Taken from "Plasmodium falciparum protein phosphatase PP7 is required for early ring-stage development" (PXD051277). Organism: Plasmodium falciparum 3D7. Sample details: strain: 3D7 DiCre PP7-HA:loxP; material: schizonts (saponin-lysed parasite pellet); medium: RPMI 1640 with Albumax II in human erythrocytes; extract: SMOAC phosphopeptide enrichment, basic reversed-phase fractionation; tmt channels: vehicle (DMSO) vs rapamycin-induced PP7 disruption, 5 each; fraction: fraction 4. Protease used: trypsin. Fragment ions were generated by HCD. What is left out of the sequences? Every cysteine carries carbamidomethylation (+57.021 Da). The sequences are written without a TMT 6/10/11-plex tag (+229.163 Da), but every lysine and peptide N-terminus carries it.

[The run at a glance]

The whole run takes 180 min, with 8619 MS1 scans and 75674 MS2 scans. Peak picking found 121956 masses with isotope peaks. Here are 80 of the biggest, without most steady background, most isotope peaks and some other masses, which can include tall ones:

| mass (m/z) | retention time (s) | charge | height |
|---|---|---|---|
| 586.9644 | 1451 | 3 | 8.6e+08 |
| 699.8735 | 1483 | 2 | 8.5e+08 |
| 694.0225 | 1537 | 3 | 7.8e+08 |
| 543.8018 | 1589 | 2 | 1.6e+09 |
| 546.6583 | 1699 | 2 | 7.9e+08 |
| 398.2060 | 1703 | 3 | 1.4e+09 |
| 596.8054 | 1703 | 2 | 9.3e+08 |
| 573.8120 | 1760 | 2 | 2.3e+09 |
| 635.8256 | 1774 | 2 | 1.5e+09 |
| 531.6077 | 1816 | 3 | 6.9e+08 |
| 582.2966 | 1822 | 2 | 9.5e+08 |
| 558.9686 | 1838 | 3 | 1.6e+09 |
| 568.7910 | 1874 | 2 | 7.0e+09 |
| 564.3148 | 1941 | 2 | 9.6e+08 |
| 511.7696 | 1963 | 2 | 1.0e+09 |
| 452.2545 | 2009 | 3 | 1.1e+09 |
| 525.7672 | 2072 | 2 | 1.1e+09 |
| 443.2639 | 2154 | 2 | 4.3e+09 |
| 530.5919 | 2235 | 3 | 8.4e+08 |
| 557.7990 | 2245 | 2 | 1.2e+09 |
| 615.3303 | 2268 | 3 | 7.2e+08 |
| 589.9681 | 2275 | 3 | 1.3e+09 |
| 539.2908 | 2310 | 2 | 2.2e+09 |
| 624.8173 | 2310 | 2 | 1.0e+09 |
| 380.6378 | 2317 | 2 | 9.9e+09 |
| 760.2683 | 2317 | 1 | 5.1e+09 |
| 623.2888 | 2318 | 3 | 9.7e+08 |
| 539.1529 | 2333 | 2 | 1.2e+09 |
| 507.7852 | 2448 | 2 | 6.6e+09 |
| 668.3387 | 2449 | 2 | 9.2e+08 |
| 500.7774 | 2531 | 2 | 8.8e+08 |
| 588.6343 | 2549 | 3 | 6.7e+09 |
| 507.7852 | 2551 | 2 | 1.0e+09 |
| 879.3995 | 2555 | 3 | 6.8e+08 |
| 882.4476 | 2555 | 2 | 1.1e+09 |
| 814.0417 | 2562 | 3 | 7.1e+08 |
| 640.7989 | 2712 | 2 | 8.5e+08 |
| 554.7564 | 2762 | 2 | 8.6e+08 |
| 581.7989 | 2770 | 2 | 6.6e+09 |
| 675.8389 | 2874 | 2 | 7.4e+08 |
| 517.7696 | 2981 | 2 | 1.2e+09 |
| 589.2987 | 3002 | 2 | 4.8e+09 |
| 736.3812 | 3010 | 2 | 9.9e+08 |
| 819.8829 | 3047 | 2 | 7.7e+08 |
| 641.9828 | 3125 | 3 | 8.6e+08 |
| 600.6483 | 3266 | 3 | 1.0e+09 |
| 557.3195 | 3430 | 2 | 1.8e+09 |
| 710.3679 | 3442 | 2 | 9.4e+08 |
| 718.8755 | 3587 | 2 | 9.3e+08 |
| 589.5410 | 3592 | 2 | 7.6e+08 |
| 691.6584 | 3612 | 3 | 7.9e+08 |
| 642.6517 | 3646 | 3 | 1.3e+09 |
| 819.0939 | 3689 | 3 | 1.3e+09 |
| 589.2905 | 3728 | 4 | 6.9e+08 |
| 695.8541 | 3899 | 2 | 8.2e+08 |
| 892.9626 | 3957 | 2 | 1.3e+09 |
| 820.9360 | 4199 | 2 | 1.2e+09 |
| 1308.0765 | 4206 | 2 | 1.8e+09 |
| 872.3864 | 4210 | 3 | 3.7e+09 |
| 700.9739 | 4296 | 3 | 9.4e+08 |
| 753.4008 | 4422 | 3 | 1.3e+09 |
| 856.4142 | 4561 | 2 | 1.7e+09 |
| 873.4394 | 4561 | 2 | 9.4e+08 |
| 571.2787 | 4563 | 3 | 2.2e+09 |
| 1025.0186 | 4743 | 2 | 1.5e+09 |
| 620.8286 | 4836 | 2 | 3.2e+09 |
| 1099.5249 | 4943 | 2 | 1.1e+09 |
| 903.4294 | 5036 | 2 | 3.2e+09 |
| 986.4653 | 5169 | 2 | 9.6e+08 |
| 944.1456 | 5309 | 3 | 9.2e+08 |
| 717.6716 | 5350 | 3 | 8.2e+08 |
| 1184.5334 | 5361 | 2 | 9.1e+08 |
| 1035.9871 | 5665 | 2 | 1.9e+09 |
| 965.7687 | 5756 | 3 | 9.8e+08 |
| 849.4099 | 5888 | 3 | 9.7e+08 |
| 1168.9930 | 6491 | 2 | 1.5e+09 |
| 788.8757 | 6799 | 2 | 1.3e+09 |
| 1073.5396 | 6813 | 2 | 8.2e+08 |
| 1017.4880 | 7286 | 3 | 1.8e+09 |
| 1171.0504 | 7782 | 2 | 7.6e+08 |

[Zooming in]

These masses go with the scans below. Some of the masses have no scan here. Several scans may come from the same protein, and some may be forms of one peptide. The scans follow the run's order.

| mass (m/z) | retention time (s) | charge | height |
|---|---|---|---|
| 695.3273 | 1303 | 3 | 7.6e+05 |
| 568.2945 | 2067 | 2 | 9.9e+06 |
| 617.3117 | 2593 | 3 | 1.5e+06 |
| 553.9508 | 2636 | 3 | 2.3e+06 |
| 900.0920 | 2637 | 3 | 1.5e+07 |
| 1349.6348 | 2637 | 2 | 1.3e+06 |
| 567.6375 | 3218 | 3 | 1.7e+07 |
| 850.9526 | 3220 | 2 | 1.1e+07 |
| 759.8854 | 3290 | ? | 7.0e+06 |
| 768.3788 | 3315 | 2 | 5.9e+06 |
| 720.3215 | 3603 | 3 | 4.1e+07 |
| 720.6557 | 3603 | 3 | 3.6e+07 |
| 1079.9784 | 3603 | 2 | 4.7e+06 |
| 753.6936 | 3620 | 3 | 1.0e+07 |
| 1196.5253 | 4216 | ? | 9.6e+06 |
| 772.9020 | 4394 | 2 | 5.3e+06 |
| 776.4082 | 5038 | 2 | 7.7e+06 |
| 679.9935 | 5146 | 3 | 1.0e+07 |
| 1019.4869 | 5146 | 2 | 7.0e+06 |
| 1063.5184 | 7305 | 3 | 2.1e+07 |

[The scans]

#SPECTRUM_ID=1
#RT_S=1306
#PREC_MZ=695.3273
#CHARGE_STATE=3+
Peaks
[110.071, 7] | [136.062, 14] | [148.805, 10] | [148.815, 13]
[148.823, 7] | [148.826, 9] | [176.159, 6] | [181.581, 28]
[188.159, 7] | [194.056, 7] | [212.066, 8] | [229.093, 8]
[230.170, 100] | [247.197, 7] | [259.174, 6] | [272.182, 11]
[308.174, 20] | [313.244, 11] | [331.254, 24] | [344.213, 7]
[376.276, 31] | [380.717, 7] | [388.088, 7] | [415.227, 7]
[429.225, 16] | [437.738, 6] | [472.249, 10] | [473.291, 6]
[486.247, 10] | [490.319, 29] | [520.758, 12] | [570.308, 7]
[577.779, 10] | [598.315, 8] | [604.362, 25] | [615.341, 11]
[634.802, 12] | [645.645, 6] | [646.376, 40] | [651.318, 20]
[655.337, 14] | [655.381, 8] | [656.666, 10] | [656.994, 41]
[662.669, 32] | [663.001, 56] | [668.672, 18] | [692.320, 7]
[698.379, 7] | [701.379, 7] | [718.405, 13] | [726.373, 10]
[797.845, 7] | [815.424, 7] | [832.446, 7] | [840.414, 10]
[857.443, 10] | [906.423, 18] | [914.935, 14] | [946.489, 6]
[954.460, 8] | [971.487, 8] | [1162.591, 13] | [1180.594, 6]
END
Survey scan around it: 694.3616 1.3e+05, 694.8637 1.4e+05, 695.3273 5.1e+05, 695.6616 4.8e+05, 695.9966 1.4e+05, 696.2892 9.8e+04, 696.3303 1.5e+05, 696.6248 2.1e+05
Peak assignments:
mz,ion
376.28,y1 +K
490.32,y2 +N
604.36,y3 +N
718.41,y4 +N
832.45,y5 +N
946.49,y6 +N
344.21,b1 +N
615.34,b3 +RD
308.17,b3(2+)
857.44,b6 +GAN
429.23,b6(2+)
971.49,b7 +N
486.25,b7(2+)
473.29,y2-NH3
701.38,y4-NH3
815.42,y5-NH3
598.32,b3-NH3
655.34,b4-NH3
726.37,b5-NH3
840.41,b6-NH3
954.46,b7-NH3
520.76,b8-H3PO4(2+)
577.78,b9-H3PO4(2+)
634.80,b10-H3PO4(2+)
662.67,precursor-H3PO4(3+)
230.17,whole tag
663.00,precursor-H3PO4(3+) isotope
Peptide candidates:
1. NRDGANNS(ph)NNNNNK: 99%

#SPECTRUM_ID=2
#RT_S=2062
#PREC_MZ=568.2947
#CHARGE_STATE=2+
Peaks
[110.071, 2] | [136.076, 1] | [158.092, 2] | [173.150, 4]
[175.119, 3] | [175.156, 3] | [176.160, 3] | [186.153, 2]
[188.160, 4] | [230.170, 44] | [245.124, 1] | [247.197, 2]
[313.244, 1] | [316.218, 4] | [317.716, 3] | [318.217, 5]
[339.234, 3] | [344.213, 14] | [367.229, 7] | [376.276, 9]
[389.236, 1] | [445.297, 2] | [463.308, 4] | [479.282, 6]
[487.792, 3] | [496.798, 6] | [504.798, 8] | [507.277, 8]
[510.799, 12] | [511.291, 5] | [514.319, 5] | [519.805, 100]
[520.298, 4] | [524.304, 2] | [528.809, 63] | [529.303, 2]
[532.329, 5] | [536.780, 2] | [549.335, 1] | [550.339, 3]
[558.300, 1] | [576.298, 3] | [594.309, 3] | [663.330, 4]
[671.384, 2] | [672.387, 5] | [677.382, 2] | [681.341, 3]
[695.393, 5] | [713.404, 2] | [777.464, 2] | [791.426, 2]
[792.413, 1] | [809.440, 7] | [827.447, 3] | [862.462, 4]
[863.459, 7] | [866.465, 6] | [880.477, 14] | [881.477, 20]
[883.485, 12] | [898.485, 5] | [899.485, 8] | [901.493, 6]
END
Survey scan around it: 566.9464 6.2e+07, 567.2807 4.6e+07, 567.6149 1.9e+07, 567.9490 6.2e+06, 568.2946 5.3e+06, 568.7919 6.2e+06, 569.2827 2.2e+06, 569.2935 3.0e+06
Peak assignments:
mz,ion
175.12,y1 +R
367.23,b1 +H
158.09,y1-NH3
245.12,y2-NH3
558.30,y5-H3PO4
671.38,y6-H3PO4
549.34,b3-H3PO4
339.23,a1
110.07,imm H
230.17,whole tag
Peptide candidates:
1. HIS(ph)LNSR: 85%

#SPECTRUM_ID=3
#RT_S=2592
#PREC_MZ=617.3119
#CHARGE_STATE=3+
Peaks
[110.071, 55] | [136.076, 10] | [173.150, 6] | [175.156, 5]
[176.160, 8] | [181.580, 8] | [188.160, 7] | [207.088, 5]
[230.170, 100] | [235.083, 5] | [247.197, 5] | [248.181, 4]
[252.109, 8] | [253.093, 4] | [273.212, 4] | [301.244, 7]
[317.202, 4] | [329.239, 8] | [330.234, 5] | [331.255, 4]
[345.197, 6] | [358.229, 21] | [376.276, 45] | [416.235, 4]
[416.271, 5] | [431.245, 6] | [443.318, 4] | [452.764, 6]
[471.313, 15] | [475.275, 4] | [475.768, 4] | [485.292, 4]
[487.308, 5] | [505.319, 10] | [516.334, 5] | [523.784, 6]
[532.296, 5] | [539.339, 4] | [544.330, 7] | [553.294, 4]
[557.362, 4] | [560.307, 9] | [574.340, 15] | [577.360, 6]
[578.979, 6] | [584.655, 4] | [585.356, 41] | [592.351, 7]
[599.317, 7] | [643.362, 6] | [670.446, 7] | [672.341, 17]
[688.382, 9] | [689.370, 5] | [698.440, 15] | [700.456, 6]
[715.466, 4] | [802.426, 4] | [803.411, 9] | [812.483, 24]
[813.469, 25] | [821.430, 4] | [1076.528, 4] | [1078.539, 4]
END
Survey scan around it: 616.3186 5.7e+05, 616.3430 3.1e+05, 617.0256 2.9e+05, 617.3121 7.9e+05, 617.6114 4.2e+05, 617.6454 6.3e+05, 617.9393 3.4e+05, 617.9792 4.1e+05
Peak assignments:
mz,ion
376.28,y1 +K
505.32,y2 +E
358.23,b1 +Q
471.31,b2 +L
585.36,b3 +N
698.44,b4 +I
812.48,b5 +N
475.28,b6(2+) +H
532.30,b7(2+) +N
487.31,y2-H2O
574.34,y3-H3PO4
689.37,y4-H3PO4
803.41,y5-H3PO4
523.78,b7-NH3(2+)
330.23,a1
443.32,a2
557.36,a3
670.45,a4
584.66,precursor-H3PO4(3+)
252.11,NH internal
110.07,imm H
230.17,whole tag
Peptide candidates:
1. QLNINHNN(deam)S(ph)EK: 75%
2. QLNINHN(deam)NS(ph)EK: 5%
3. QLNIN(deam)HNNS(ph)EK: 5%

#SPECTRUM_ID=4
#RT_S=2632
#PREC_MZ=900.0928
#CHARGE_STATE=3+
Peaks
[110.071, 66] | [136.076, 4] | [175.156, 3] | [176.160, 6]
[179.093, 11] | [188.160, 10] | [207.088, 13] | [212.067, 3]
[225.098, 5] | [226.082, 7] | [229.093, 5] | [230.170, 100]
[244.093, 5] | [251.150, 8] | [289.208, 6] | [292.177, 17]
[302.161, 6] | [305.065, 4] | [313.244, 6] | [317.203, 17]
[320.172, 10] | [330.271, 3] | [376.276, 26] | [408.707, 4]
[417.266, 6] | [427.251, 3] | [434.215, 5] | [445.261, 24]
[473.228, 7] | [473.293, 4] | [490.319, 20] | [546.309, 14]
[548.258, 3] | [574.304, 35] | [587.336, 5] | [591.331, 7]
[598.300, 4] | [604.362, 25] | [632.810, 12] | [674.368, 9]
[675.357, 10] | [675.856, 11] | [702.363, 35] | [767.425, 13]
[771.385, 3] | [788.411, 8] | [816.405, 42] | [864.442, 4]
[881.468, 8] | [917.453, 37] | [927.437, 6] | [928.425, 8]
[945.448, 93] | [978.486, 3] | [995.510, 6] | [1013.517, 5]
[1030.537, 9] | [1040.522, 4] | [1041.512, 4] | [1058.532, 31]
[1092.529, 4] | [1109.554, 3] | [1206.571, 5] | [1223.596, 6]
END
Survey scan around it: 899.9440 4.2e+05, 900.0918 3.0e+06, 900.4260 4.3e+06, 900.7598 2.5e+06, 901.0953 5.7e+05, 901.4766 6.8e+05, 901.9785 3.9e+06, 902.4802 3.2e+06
Peak assignments:
mz,ion
376.28,y1 +K
490.32,y2 +N
604.36,y3 +N
767.43,y4 +Y
881.47,y5 +N
995.51,y6 +N
1109.55,y7 +N
1223.60,y8 +N
317.20,b1 +S
445.26,b2 +Q
574.30,b3 +E
702.36,b4 +Q
816.41,b5 +N
945.45,b6 +E
1058.53,b7 +I
598.30,b8(2+) +H
473.29,y2-NH3
587.34,y3-NH3
864.44,y5-NH3
978.49,y6-NH3
1092.53,y7-NH3
1206.57,y8-NH3
427.25,b2-H2O
927.44,b6-H2O
928.43,b6-NH3
1040.52,b7-H2O
1041.51,b7-NH3
632.81,b9-H3PO4(2+)
289.21,a1
417.27,a2
546.31,a3
674.37,a4
788.41,a5
917.45,a6
1030.54,a7
226.08,NE-H2O internal
229.09,NN internal
244.09,NE internal
251.15,IH internal
305.07,HS(ph) internal
110.07,imm H
136.08,imm Y
230.17,whole tag
Peptide candidates:
1. SQEQNEIHS(ph)INNNNYNNK: 99%

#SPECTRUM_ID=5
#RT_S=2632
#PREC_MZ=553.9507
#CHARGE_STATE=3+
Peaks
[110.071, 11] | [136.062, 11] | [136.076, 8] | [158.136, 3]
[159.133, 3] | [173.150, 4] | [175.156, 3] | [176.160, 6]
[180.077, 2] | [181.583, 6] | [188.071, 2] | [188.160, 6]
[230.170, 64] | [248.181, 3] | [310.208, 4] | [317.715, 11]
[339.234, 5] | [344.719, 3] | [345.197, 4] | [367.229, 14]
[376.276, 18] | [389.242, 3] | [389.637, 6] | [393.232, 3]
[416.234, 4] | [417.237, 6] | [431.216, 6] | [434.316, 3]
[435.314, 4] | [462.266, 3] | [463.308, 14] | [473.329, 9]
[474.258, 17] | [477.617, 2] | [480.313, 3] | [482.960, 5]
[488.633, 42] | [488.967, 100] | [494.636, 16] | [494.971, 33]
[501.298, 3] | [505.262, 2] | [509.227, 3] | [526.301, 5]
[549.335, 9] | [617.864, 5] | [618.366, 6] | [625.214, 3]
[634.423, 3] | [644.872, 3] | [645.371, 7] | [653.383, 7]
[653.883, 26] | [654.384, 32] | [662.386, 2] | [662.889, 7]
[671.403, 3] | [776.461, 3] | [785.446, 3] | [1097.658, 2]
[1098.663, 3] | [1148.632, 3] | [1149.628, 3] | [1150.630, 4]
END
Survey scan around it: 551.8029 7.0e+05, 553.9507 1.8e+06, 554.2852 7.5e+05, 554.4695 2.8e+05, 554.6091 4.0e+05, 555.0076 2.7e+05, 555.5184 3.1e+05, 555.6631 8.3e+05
Peak assignments:
mz,ion
376.28,y1 +K
463.31,y2 +S
310.21,y3(2+) +R
367.23,b1 +H
480.31,b2 +I
344.72,y4-H3PO4(2+)
549.34,b3-H3PO4
776.46,b5-H3PO4
339.23,a1
110.07,imm H
230.17,whole tag
Peptide candidates:
1. HIS(ph)LNS(ph)RSK: 90%

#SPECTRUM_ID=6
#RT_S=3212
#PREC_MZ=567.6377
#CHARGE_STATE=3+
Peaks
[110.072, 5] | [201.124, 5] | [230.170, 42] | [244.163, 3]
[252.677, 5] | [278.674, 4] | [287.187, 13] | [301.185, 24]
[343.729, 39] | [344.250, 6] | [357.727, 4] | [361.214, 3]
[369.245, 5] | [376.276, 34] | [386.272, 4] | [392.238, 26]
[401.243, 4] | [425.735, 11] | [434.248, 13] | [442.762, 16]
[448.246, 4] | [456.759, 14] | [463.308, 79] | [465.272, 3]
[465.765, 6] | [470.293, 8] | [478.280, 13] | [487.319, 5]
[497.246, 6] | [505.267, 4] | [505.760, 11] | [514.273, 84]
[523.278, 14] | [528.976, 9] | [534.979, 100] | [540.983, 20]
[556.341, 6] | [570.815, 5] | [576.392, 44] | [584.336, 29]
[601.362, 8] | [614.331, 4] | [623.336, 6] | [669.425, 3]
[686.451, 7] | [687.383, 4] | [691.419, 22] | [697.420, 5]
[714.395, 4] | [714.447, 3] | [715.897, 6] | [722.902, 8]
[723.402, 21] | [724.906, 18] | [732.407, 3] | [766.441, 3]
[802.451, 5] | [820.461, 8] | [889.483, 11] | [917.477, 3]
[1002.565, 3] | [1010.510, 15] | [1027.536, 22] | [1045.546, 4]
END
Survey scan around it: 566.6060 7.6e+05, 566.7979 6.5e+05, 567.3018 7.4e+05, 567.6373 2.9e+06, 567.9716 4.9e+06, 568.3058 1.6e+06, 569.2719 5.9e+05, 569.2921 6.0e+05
Peak assignments:
mz,ion
376.28,y1 +K
463.31,y2 +S
576.39,y3 +L
691.42,y4 +D
820.46,y5 +E
386.27,b1 +R
487.32,b2 +T
244.16,b2(2+)
601.36,b3 +N
301.19,b3(2+)
714.45,b4 +I
357.73,b4(2+)
802.45,y5-H2O
889.48,y6-H3PO4
1002.57,y7-H3PO4
470.29,b2-NH3
584.34,b3-NH3
697.42,b4-NH3
392.24,b5-H3PO4(2+)
456.76,b6-H3PO4(2+)
1027.54,b7-H3PO4
514.27,b7-H3PO4(2+)
570.82,b8-H3PO4(2+)
614.33,b9-H3PO4(2+)
686.45,a4
534.98,precursor-H3PO4(3+)
201.12,LS internal
230.17,whole tag
Peptide candidates:
1. RTNIS(ph)EDLSK: 99%

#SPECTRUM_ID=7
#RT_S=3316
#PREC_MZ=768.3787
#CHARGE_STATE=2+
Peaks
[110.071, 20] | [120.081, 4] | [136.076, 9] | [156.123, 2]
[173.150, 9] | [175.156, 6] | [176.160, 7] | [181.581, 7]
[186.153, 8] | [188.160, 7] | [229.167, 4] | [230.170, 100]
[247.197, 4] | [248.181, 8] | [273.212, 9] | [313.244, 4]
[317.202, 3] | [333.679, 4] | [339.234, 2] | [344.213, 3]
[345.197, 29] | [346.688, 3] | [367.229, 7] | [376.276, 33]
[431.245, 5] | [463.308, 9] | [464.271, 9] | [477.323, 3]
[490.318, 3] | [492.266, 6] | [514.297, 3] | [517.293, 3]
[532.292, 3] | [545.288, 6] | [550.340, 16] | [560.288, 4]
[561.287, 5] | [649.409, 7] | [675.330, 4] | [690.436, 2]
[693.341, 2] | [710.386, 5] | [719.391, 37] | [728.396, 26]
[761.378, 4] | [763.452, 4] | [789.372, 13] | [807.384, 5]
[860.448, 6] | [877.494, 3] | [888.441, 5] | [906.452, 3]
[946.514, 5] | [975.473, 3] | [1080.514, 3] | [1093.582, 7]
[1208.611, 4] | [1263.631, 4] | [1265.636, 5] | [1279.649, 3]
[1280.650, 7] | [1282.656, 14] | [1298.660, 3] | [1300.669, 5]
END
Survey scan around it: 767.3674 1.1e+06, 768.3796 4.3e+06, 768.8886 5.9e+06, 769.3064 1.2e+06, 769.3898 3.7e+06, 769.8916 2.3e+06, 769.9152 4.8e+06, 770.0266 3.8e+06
Peak assignments:
mz,ion
376.28,y1 +K
463.31,y2 +S
550.34,y3 +S
649.41,y4 +V
763.45,y5 +N
877.49,y6 +N
345.20,b1 +D
492.27,b2 +F
946.51,y7-H3PO4
1093.58,y8-H3PO4
561.29,b3-H3PO4
675.33,b4-H3PO4
789.37,b5-H3PO4
888.44,b6-H3PO4
975.47,b7-H3PO4
317.20,a1
464.27,a2
719.39,precursor-H3PO4(2+)
120.08,imm F
230.17,whole tag
Peptide candidates:
1. DFS(ph)NNVSSK: 99%

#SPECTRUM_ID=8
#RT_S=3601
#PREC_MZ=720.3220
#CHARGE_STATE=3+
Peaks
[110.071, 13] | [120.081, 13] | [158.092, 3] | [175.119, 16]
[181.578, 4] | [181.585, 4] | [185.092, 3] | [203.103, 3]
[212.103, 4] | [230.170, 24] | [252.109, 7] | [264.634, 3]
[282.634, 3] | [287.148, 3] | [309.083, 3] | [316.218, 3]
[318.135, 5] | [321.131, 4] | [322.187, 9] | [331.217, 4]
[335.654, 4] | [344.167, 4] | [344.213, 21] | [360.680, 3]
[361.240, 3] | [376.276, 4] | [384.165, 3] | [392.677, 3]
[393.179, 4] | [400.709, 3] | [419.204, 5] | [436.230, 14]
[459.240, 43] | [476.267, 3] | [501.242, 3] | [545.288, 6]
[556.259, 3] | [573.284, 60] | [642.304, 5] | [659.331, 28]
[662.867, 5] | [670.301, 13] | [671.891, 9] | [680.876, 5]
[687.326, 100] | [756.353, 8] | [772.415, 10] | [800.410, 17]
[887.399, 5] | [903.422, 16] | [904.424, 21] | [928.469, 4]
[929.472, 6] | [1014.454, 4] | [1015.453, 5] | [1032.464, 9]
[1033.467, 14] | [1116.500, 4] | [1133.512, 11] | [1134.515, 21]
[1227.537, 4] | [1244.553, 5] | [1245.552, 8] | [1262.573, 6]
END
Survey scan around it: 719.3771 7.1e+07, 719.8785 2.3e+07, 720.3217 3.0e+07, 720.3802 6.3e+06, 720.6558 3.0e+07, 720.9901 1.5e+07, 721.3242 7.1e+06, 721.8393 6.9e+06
Peak assignments:
mz,ion
175.12,y1 +R
322.19,y2 +F
436.23,y3 +N
287.15,y4(2+) +H
344.17,y5(2+) +N
344.21,b1 +N
459.24,b2 +D
573.28,b3 +N
687.33,b4 +N
800.41,b5 +L
928.47,b6 +Q
158.09,y1-NH3
419.20,y3-NH3
335.65,y5-NH3(2+)
756.35,y6-H3PO4
903.42,y7-H3PO4
1032.46,y8-H3PO4
1133.51,y9-H3PO4
556.26,b3-NH3
670.30,b4-NH3
316.22,a1
545.29,a3
659.33,a4
772.42,a5
252.11,NH internal
110.07,imm H
120.08,imm F
230.17,whole tag
Peptide candidates:
1. NDNNLQTEFS(ph)NHNFR: 99%

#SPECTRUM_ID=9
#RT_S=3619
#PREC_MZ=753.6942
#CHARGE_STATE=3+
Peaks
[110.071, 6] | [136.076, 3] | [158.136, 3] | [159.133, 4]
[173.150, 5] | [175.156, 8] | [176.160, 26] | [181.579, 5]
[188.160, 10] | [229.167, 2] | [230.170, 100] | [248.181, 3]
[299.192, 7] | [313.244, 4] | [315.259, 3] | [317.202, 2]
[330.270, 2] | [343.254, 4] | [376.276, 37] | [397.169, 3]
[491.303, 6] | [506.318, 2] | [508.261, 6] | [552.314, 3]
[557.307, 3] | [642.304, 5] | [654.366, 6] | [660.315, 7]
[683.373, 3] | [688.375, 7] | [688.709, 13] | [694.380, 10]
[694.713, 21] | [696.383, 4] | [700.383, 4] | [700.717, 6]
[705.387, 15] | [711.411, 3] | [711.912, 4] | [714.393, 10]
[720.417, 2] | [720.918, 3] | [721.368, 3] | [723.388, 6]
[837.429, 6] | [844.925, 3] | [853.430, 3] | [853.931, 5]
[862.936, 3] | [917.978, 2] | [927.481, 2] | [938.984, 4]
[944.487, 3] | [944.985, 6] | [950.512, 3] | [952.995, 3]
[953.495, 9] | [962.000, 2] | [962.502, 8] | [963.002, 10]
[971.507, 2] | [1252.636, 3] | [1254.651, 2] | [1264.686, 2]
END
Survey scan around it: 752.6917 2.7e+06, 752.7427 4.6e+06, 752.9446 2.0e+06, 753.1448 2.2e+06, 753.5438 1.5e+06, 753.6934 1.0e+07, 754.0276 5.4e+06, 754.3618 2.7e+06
Peak assignments:
mz,ion
376.28,y1 +K
491.30,y2 +D
654.37,y3 +Y
397.17,b1 +S(ph)
723.39,y4-H3PO4
837.43,y5-H3PO4
950.51,y6-H3PO4
694.38,y7-H2O(2+)
711.41,y8-H3PO4(2+)
642.30,b4-H3PO4
557.31,b6-H3PO4(2+)
136.08,imm Y
230.17,whole tag
711.91,y8-H3PO4(2+) isotope
Peptide candidates:
1. S(ph)NNDNKLNS(ph)YDK: 99%

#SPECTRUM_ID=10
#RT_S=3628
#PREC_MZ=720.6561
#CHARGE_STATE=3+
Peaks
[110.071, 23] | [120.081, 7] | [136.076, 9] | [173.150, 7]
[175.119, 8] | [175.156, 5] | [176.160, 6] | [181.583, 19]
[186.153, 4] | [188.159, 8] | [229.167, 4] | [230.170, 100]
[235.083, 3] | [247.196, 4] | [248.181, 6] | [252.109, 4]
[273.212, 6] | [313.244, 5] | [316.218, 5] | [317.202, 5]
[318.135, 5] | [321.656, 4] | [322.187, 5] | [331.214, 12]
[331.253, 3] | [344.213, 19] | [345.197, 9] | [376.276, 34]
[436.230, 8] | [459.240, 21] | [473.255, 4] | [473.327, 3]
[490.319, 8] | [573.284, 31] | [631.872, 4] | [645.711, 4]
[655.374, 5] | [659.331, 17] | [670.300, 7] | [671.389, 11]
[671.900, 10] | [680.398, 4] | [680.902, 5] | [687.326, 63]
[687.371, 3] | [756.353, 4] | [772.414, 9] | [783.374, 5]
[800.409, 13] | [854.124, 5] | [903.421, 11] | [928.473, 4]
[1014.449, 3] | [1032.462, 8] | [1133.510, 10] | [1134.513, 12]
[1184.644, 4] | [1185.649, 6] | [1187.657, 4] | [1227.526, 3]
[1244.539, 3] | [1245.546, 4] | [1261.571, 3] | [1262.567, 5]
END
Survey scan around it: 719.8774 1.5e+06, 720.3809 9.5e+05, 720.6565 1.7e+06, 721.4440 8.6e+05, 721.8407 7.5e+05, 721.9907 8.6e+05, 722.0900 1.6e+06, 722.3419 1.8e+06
Peak assignments:
mz,ion
175.12,y1 +R
322.19,y2 +F
436.23,y3 +N
344.21,b1 +N
459.24,b2 +D
573.28,b3 +N
687.33,b4 +N
800.41,b5 +L
928.47,b6 +Q
756.35,y6-H3PO4
903.42,y7-H3PO4
1032.46,y8-H3PO4
1133.51,y9-H3PO4
1261.57,y10-H3PO4
670.30,b4-NH3
316.22,a1
659.33,a4
772.41,a5
110.07,imm H
120.08,imm F
230.17,whole tag
1134.51,y9-H3PO4 isotope
1262.57,y10-H3PO4 isotope
Peptide candidates:
1. NDNNLQTEFS(ph)NHNFR isolated at M+1: 95%

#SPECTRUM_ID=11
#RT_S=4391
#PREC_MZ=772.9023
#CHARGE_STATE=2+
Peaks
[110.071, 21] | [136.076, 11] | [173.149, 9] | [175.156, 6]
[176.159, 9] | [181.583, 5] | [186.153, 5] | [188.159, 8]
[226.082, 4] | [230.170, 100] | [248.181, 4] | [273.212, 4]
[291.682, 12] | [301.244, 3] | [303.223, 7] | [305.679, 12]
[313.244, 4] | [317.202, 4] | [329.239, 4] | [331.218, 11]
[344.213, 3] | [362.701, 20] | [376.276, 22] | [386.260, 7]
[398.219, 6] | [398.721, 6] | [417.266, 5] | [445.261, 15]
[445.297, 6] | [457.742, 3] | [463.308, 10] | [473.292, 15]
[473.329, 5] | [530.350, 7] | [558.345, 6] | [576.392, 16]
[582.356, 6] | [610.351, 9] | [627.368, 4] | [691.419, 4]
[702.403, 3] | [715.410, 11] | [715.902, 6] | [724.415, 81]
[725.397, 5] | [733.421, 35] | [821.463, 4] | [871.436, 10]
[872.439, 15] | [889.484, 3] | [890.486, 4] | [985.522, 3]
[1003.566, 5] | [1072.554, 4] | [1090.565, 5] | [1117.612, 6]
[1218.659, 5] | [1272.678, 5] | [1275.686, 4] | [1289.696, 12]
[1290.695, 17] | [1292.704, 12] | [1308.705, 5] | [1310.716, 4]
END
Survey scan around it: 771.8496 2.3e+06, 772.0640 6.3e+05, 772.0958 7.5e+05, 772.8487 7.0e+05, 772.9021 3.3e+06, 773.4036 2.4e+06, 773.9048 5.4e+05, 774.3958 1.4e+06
Against scan 6, the neutral mass is about 156.10 Da lighter. Shared peaks include that scan's y1, y2, y3 and y4. Shifted by that mass: that scan's b2 to 331.22 (b1 here), b3 to 445.26 (b2 here), b4 to 558.35 (b3 here).
Peak assignments:
mz,ion
376.28,y1 +K
463.31,y2 +S
576.39,y3 +L
691.42,y4 +D
331.22,b1 +T
445.26,b2 +N
558.35,b3 +I
445.30,y2-H2O
889.48,y6-H3PO4
627.37,b4-H3PO4
871.44,b6-H3PO4
303.22,a1
417.27,a2
530.35,a3
230.17,whole tag
Peptide candidates:
1. TNIS(ph)EDLSK: 99%

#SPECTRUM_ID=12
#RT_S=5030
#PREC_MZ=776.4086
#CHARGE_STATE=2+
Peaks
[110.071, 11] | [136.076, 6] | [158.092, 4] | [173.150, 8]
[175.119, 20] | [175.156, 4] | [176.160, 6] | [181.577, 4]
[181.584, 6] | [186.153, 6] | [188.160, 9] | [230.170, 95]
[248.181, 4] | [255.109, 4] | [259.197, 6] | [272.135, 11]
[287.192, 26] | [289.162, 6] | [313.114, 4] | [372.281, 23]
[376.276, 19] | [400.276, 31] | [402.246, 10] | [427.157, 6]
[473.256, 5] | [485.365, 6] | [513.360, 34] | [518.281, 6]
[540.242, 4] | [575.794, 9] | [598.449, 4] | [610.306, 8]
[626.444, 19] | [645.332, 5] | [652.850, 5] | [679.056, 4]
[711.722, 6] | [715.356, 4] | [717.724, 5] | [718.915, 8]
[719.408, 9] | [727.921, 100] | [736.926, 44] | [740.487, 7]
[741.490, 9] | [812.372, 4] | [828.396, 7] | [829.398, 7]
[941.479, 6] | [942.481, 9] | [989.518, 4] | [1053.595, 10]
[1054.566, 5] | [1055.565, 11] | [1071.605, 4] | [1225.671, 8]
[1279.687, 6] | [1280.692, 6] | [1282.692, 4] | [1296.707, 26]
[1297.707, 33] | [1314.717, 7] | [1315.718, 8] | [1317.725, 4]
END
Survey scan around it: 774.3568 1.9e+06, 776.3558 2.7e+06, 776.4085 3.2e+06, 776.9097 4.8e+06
Peak assignments:
mz,ion
175.12,y1 +R
289.16,y2 +N
402.25,y3 +I
645.33,y5 +NE
287.19,b1 +G
400.28,b2 +I
513.36,b3 +L
626.44,b4 +I
740.49,b5 +N
158.09,y1-NH3
272.14,y2-NH3
828.40,y7-H3PO4
941.48,y8-H3PO4
1054.57,y9-H3PO4
259.20,a1
372.28,a2
485.37,a3
598.45,a4
230.17,whole tag
Peptide candidates:
1. GILINS(ph)NEINR: 99%

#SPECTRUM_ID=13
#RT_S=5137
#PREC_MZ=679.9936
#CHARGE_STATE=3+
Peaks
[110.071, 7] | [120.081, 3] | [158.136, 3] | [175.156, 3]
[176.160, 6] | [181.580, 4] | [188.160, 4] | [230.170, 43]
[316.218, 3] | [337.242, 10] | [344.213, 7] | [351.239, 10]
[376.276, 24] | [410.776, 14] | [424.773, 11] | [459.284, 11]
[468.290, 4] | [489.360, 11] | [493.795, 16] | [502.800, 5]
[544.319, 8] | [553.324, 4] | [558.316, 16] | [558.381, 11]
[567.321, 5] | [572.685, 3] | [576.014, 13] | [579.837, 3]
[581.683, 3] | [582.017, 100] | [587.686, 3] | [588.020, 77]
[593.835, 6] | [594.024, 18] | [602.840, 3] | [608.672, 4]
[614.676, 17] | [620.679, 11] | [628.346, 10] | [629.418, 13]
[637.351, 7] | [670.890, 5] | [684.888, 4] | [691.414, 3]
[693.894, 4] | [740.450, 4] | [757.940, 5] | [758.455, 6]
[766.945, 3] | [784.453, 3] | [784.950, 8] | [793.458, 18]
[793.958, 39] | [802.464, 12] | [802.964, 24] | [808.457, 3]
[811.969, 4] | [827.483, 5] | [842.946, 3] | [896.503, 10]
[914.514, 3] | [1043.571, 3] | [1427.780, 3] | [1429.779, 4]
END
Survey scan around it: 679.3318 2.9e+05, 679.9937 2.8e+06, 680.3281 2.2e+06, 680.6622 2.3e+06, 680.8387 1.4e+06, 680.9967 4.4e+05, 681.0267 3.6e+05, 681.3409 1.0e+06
Peak assignments:
mz,ion
376.28,y1 +K
489.36,y2 +I
344.21,b1 +N
351.24,b2(2+) +K
424.77,b3(2+) +F
558.38,y3-H3PO4
629.42,y4-H3PO4
758.46,y5-H3PO4
459.28,b4-H3PO4(2+)
316.22,a1
120.08,imm F
230.17,whole tag
Peptide candidates:
1. NKFS(ph)S(ph)EAS(ph)IK: 95%

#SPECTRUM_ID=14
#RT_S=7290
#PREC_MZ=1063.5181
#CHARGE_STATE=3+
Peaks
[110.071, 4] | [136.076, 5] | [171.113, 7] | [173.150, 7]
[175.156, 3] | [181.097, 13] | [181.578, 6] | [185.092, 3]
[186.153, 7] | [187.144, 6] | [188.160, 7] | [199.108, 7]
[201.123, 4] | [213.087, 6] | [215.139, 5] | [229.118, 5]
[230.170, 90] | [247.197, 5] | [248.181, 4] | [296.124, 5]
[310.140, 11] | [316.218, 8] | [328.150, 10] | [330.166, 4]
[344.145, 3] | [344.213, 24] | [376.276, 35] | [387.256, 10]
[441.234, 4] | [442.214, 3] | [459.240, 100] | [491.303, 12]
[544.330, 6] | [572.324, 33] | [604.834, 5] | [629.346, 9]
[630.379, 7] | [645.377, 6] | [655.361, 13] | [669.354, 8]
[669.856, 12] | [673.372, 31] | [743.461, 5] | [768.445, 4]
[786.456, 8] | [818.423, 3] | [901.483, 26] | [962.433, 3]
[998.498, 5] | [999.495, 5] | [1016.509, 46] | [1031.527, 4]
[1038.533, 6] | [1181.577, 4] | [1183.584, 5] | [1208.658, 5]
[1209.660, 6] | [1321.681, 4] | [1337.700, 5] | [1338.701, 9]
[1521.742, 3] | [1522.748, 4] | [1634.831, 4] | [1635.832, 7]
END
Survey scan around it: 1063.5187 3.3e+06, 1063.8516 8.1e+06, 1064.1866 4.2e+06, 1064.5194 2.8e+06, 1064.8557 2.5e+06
Peak assignments:
mz,ion
376.28,y1 +K
491.30,y2 +D
1208.66,y8
604.83,y8(2+)
1337.70,y9 +E
669.35,y9(2+)
344.21,b1 +N
459.24,b2 +D
572.32,b3 +L
673.37,b4 +T
786.46,b5 +L
901.48,b6 +D
1016.51,b7 +D
630.38,y3-NH3
743.46,y4-NH3
1521.74,y11-H3PO4
1634.83,y12-H3PO4
441.23,b2-H2O
442.21,b2-NH3
655.36,b4-H2O
768.45,b5-H2O
998.50,b7-H2O
316.22,a1
544.33,a3
645.38,a4
171.11,PT-CO internal
181.10,PT-H2O internal
185.09,DP-CO internal
187.14,LT-CO internal
199.11,PT internal
201.12,DL-CO internal
213.09,DP internal
215.14,LT internal
229.12,DL internal
310.14,PTE-H2O internal
328.15,PTE internal
330.17,DLT internal
344.15,LDD internal
136.08,imm Y
230.17,whole tag
669.86,y9(2+) isotope
999.50,b7-H2O isotope
1209.66,y8 isotope
1338.70,y9 isotope
1522.75,y11-H3PO4 isotope
1635.83,y12-H3PO4 isotope
Peptide candidates:
1. NDLTLDDPTELIS(ph)DEGNNYLRDK: 75%
2. NDLTLDDPT(ph)ELISDEGNNYLRDK: 25%
The fragments leave the site open.

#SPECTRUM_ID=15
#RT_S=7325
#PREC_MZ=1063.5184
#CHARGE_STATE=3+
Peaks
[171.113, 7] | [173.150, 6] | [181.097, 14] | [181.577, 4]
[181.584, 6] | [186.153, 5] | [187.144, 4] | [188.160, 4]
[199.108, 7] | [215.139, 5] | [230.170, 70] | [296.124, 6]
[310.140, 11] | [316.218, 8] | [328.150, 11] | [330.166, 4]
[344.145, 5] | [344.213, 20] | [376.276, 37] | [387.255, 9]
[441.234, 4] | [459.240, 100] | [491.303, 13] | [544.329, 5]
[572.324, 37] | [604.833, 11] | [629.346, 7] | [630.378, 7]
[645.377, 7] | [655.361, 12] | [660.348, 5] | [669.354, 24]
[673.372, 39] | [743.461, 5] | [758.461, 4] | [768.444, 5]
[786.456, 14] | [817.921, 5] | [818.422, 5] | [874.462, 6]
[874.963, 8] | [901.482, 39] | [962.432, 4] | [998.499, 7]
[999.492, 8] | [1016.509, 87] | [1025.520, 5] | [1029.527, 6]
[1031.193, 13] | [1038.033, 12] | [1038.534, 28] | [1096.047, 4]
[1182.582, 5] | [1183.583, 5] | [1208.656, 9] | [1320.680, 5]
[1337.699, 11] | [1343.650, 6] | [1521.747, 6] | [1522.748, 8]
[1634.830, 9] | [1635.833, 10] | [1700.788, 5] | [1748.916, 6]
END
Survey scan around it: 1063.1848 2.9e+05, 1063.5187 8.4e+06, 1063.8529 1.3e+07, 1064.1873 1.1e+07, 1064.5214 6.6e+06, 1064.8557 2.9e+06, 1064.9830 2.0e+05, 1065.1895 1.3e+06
Peak assignments:
mz,ion
376.28,y1 +K
491.30,y2 +D
1208.66,y8
604.83,y8(2+)
1337.70,y9 +E
669.35,y9(2+)
344.21,b1 +N
459.24,b2 +D
572.32,b3 +L
673.37,b4 +T
786.46,b5 +L
901.48,b6 +D
1016.51,b7 +D
1343.65,b10 +PTE
630.38,y3-NH3
743.46,y4-NH3
1320.68,y9-NH3
660.35,y9-H2O(2+)
1521.75,y11-H3PO4
1634.83,y12-H3PO4
817.92,y12-H3PO4(2+)
874.46,y13-H3PO4(2+)
1038.03,y16-H3PO4(2+)
441.23,b2-H2O
655.36,b4-H2O
768.44,b5-H2O
998.50,b7-H2O
999.49,b7-NH3
316.22,a1
544.33,a3
645.38,a4
758.46,a5
171.11,PT-CO internal
181.10,PT-H2O internal
187.14,LT-CO internal
199.11,PT internal
215.14,LT internal
310.14,PTE-H2O internal
328.15,PTE internal
330.17,DLT internal
344.15,LDD internal
230.17,whole tag
818.42,y12-H3PO4(2+) isotope
874.96,y13-H3PO4(2+) isotope
1038.53,y16-H3PO4(2+) isotope
1522.75,y11-H3PO4 isotope
1635.83,y12-H3PO4 isotope
Peptide candidates:
1. NDLTLDDPTELIS(ph)DEGNNYLRDK: 99%

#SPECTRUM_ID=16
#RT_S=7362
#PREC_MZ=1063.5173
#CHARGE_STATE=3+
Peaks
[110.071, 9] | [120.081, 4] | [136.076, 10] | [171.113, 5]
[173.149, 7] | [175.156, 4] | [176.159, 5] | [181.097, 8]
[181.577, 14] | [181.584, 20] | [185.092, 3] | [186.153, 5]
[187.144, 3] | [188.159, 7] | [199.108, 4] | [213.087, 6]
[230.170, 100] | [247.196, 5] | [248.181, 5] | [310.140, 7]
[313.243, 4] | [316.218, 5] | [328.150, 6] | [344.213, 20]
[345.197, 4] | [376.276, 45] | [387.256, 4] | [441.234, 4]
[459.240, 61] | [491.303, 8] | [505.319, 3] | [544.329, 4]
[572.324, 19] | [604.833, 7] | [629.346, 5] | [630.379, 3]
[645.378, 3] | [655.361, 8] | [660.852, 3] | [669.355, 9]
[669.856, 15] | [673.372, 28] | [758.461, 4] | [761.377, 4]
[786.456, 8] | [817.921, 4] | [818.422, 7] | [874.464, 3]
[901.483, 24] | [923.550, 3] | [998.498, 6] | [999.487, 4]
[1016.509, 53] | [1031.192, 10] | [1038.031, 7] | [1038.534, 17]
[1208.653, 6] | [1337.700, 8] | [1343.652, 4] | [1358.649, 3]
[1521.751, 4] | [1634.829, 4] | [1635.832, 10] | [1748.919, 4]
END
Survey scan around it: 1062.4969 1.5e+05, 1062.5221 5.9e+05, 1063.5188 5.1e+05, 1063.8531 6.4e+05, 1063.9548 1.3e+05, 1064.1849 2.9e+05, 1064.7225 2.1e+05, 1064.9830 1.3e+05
Same precursor as scan 15. Shared peaks include scan 15's b7, b10, y1, y2, y8, y8(2+), y9 and y9(2+).
Peak assignments:
mz,ion
376.28,y1 +K
491.30,y2 +D
923.55,y5 +YLR
1208.65,y8 +GNN
604.83,y8(2+)
1337.70,y9 +E
669.36,y9(2+)
344.21,b1 +N
459.24,b2 +D
572.32,b3 +L
673.37,b4 +T
786.46,b5 +L
901.48,b6 +D
1016.51,b7 +D
1343.65,b10 +PTE
630.38,y3-NH3
1521.75,y11-H3PO4
761.38,y11-H3PO4(2+)
1634.83,y12-H3PO4
817.92,y12-H3PO4(2+)
874.46,y13-H3PO4(2+)
1038.03,y16-H3PO4(2+)
441.23,b2-H2O
655.36,b4-H2O
998.50,b7-H2O
999.49,b7-NH3
316.22,a1
544.33,a3
645.38,a4
758.46,a5
171.11,PT-CO internal
181.10,PT-H2O internal
185.09,DP-CO internal
199.11,PT internal
213.09,DP internal
310.14,PTE-H2O internal
328.15,PTE internal
136.08,imm Y
230.17,whole tag
669.86,y9(2+) isotope
818.42,y12-H3PO4(2+) isotope
1038.53,y16-H3PO4(2+) isotope
Peptide candidates:
1. NDLTLDDPTELIS(ph)DEGNNYLRDK: 99%

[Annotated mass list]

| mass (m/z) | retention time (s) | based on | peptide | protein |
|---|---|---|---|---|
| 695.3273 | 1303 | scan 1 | NRDGANNS(ph)NNNNNK | GCalpha |
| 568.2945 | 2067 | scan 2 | HIS(ph)LNSR | GCalpha |
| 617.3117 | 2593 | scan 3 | QLNINHNN(deam)S(ph)EK (uncertain) | GCalpha |
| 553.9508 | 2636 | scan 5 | HIS(ph)LNS(ph)RSK | GCalpha |
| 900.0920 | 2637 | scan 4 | SQEQNEIHS(ph)INNNNYNNK | GCalpha |
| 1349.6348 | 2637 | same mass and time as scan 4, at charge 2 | SQEQNEIHS(ph)INNNNYNNK | GCalpha |
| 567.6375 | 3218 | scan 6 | RTNIS(ph)EDLSK | GCalpha |
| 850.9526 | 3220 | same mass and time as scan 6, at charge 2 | RTNIS(ph)EDLSK | GCalpha |
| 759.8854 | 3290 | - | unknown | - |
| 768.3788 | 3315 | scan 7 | DFS(ph)NNVSSK | GCalpha |
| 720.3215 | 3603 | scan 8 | NDNNLQTEFS(ph)NHNFR | GCalpha |
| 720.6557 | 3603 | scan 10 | NDNNLQTEFS(ph)NHNFR isolated at M+1 | GCalpha |
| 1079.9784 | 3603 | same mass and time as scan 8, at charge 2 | NDNNLQTEFS(ph)NHNFR | GCalpha |
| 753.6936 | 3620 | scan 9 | S(ph)NNDNKLNS(ph)YDK | GCalpha |
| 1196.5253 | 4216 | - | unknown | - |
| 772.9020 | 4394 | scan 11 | TNIS(ph)EDLSK | GCalpha |
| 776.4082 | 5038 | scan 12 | GILINS(ph)NEINR | GCalpha |
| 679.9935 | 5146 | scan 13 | NKFS(ph)S(ph)EAS(ph)IK | GCalpha |
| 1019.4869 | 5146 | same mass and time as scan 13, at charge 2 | NKFS(ph)S(ph)EAS(ph)IK | GCalpha |
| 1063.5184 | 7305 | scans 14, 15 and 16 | NDLTLDDPTELIS(ph)DEGNNYLRDK | GCalpha |

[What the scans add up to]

- Scans 1, 2, 3, 4, 5, 6, 7, 8, 9, 10, 11, 12, 13, 14, 15 and 16: 13 peptides of Guanylate cyclase alpha (GCalpha, Q8IHY1). These scans cover residues 605-637, 656-664, 669-679, 697-706, 714-724, 794-805, 810-819, 826-857 and 871-884 of its 4226 residues.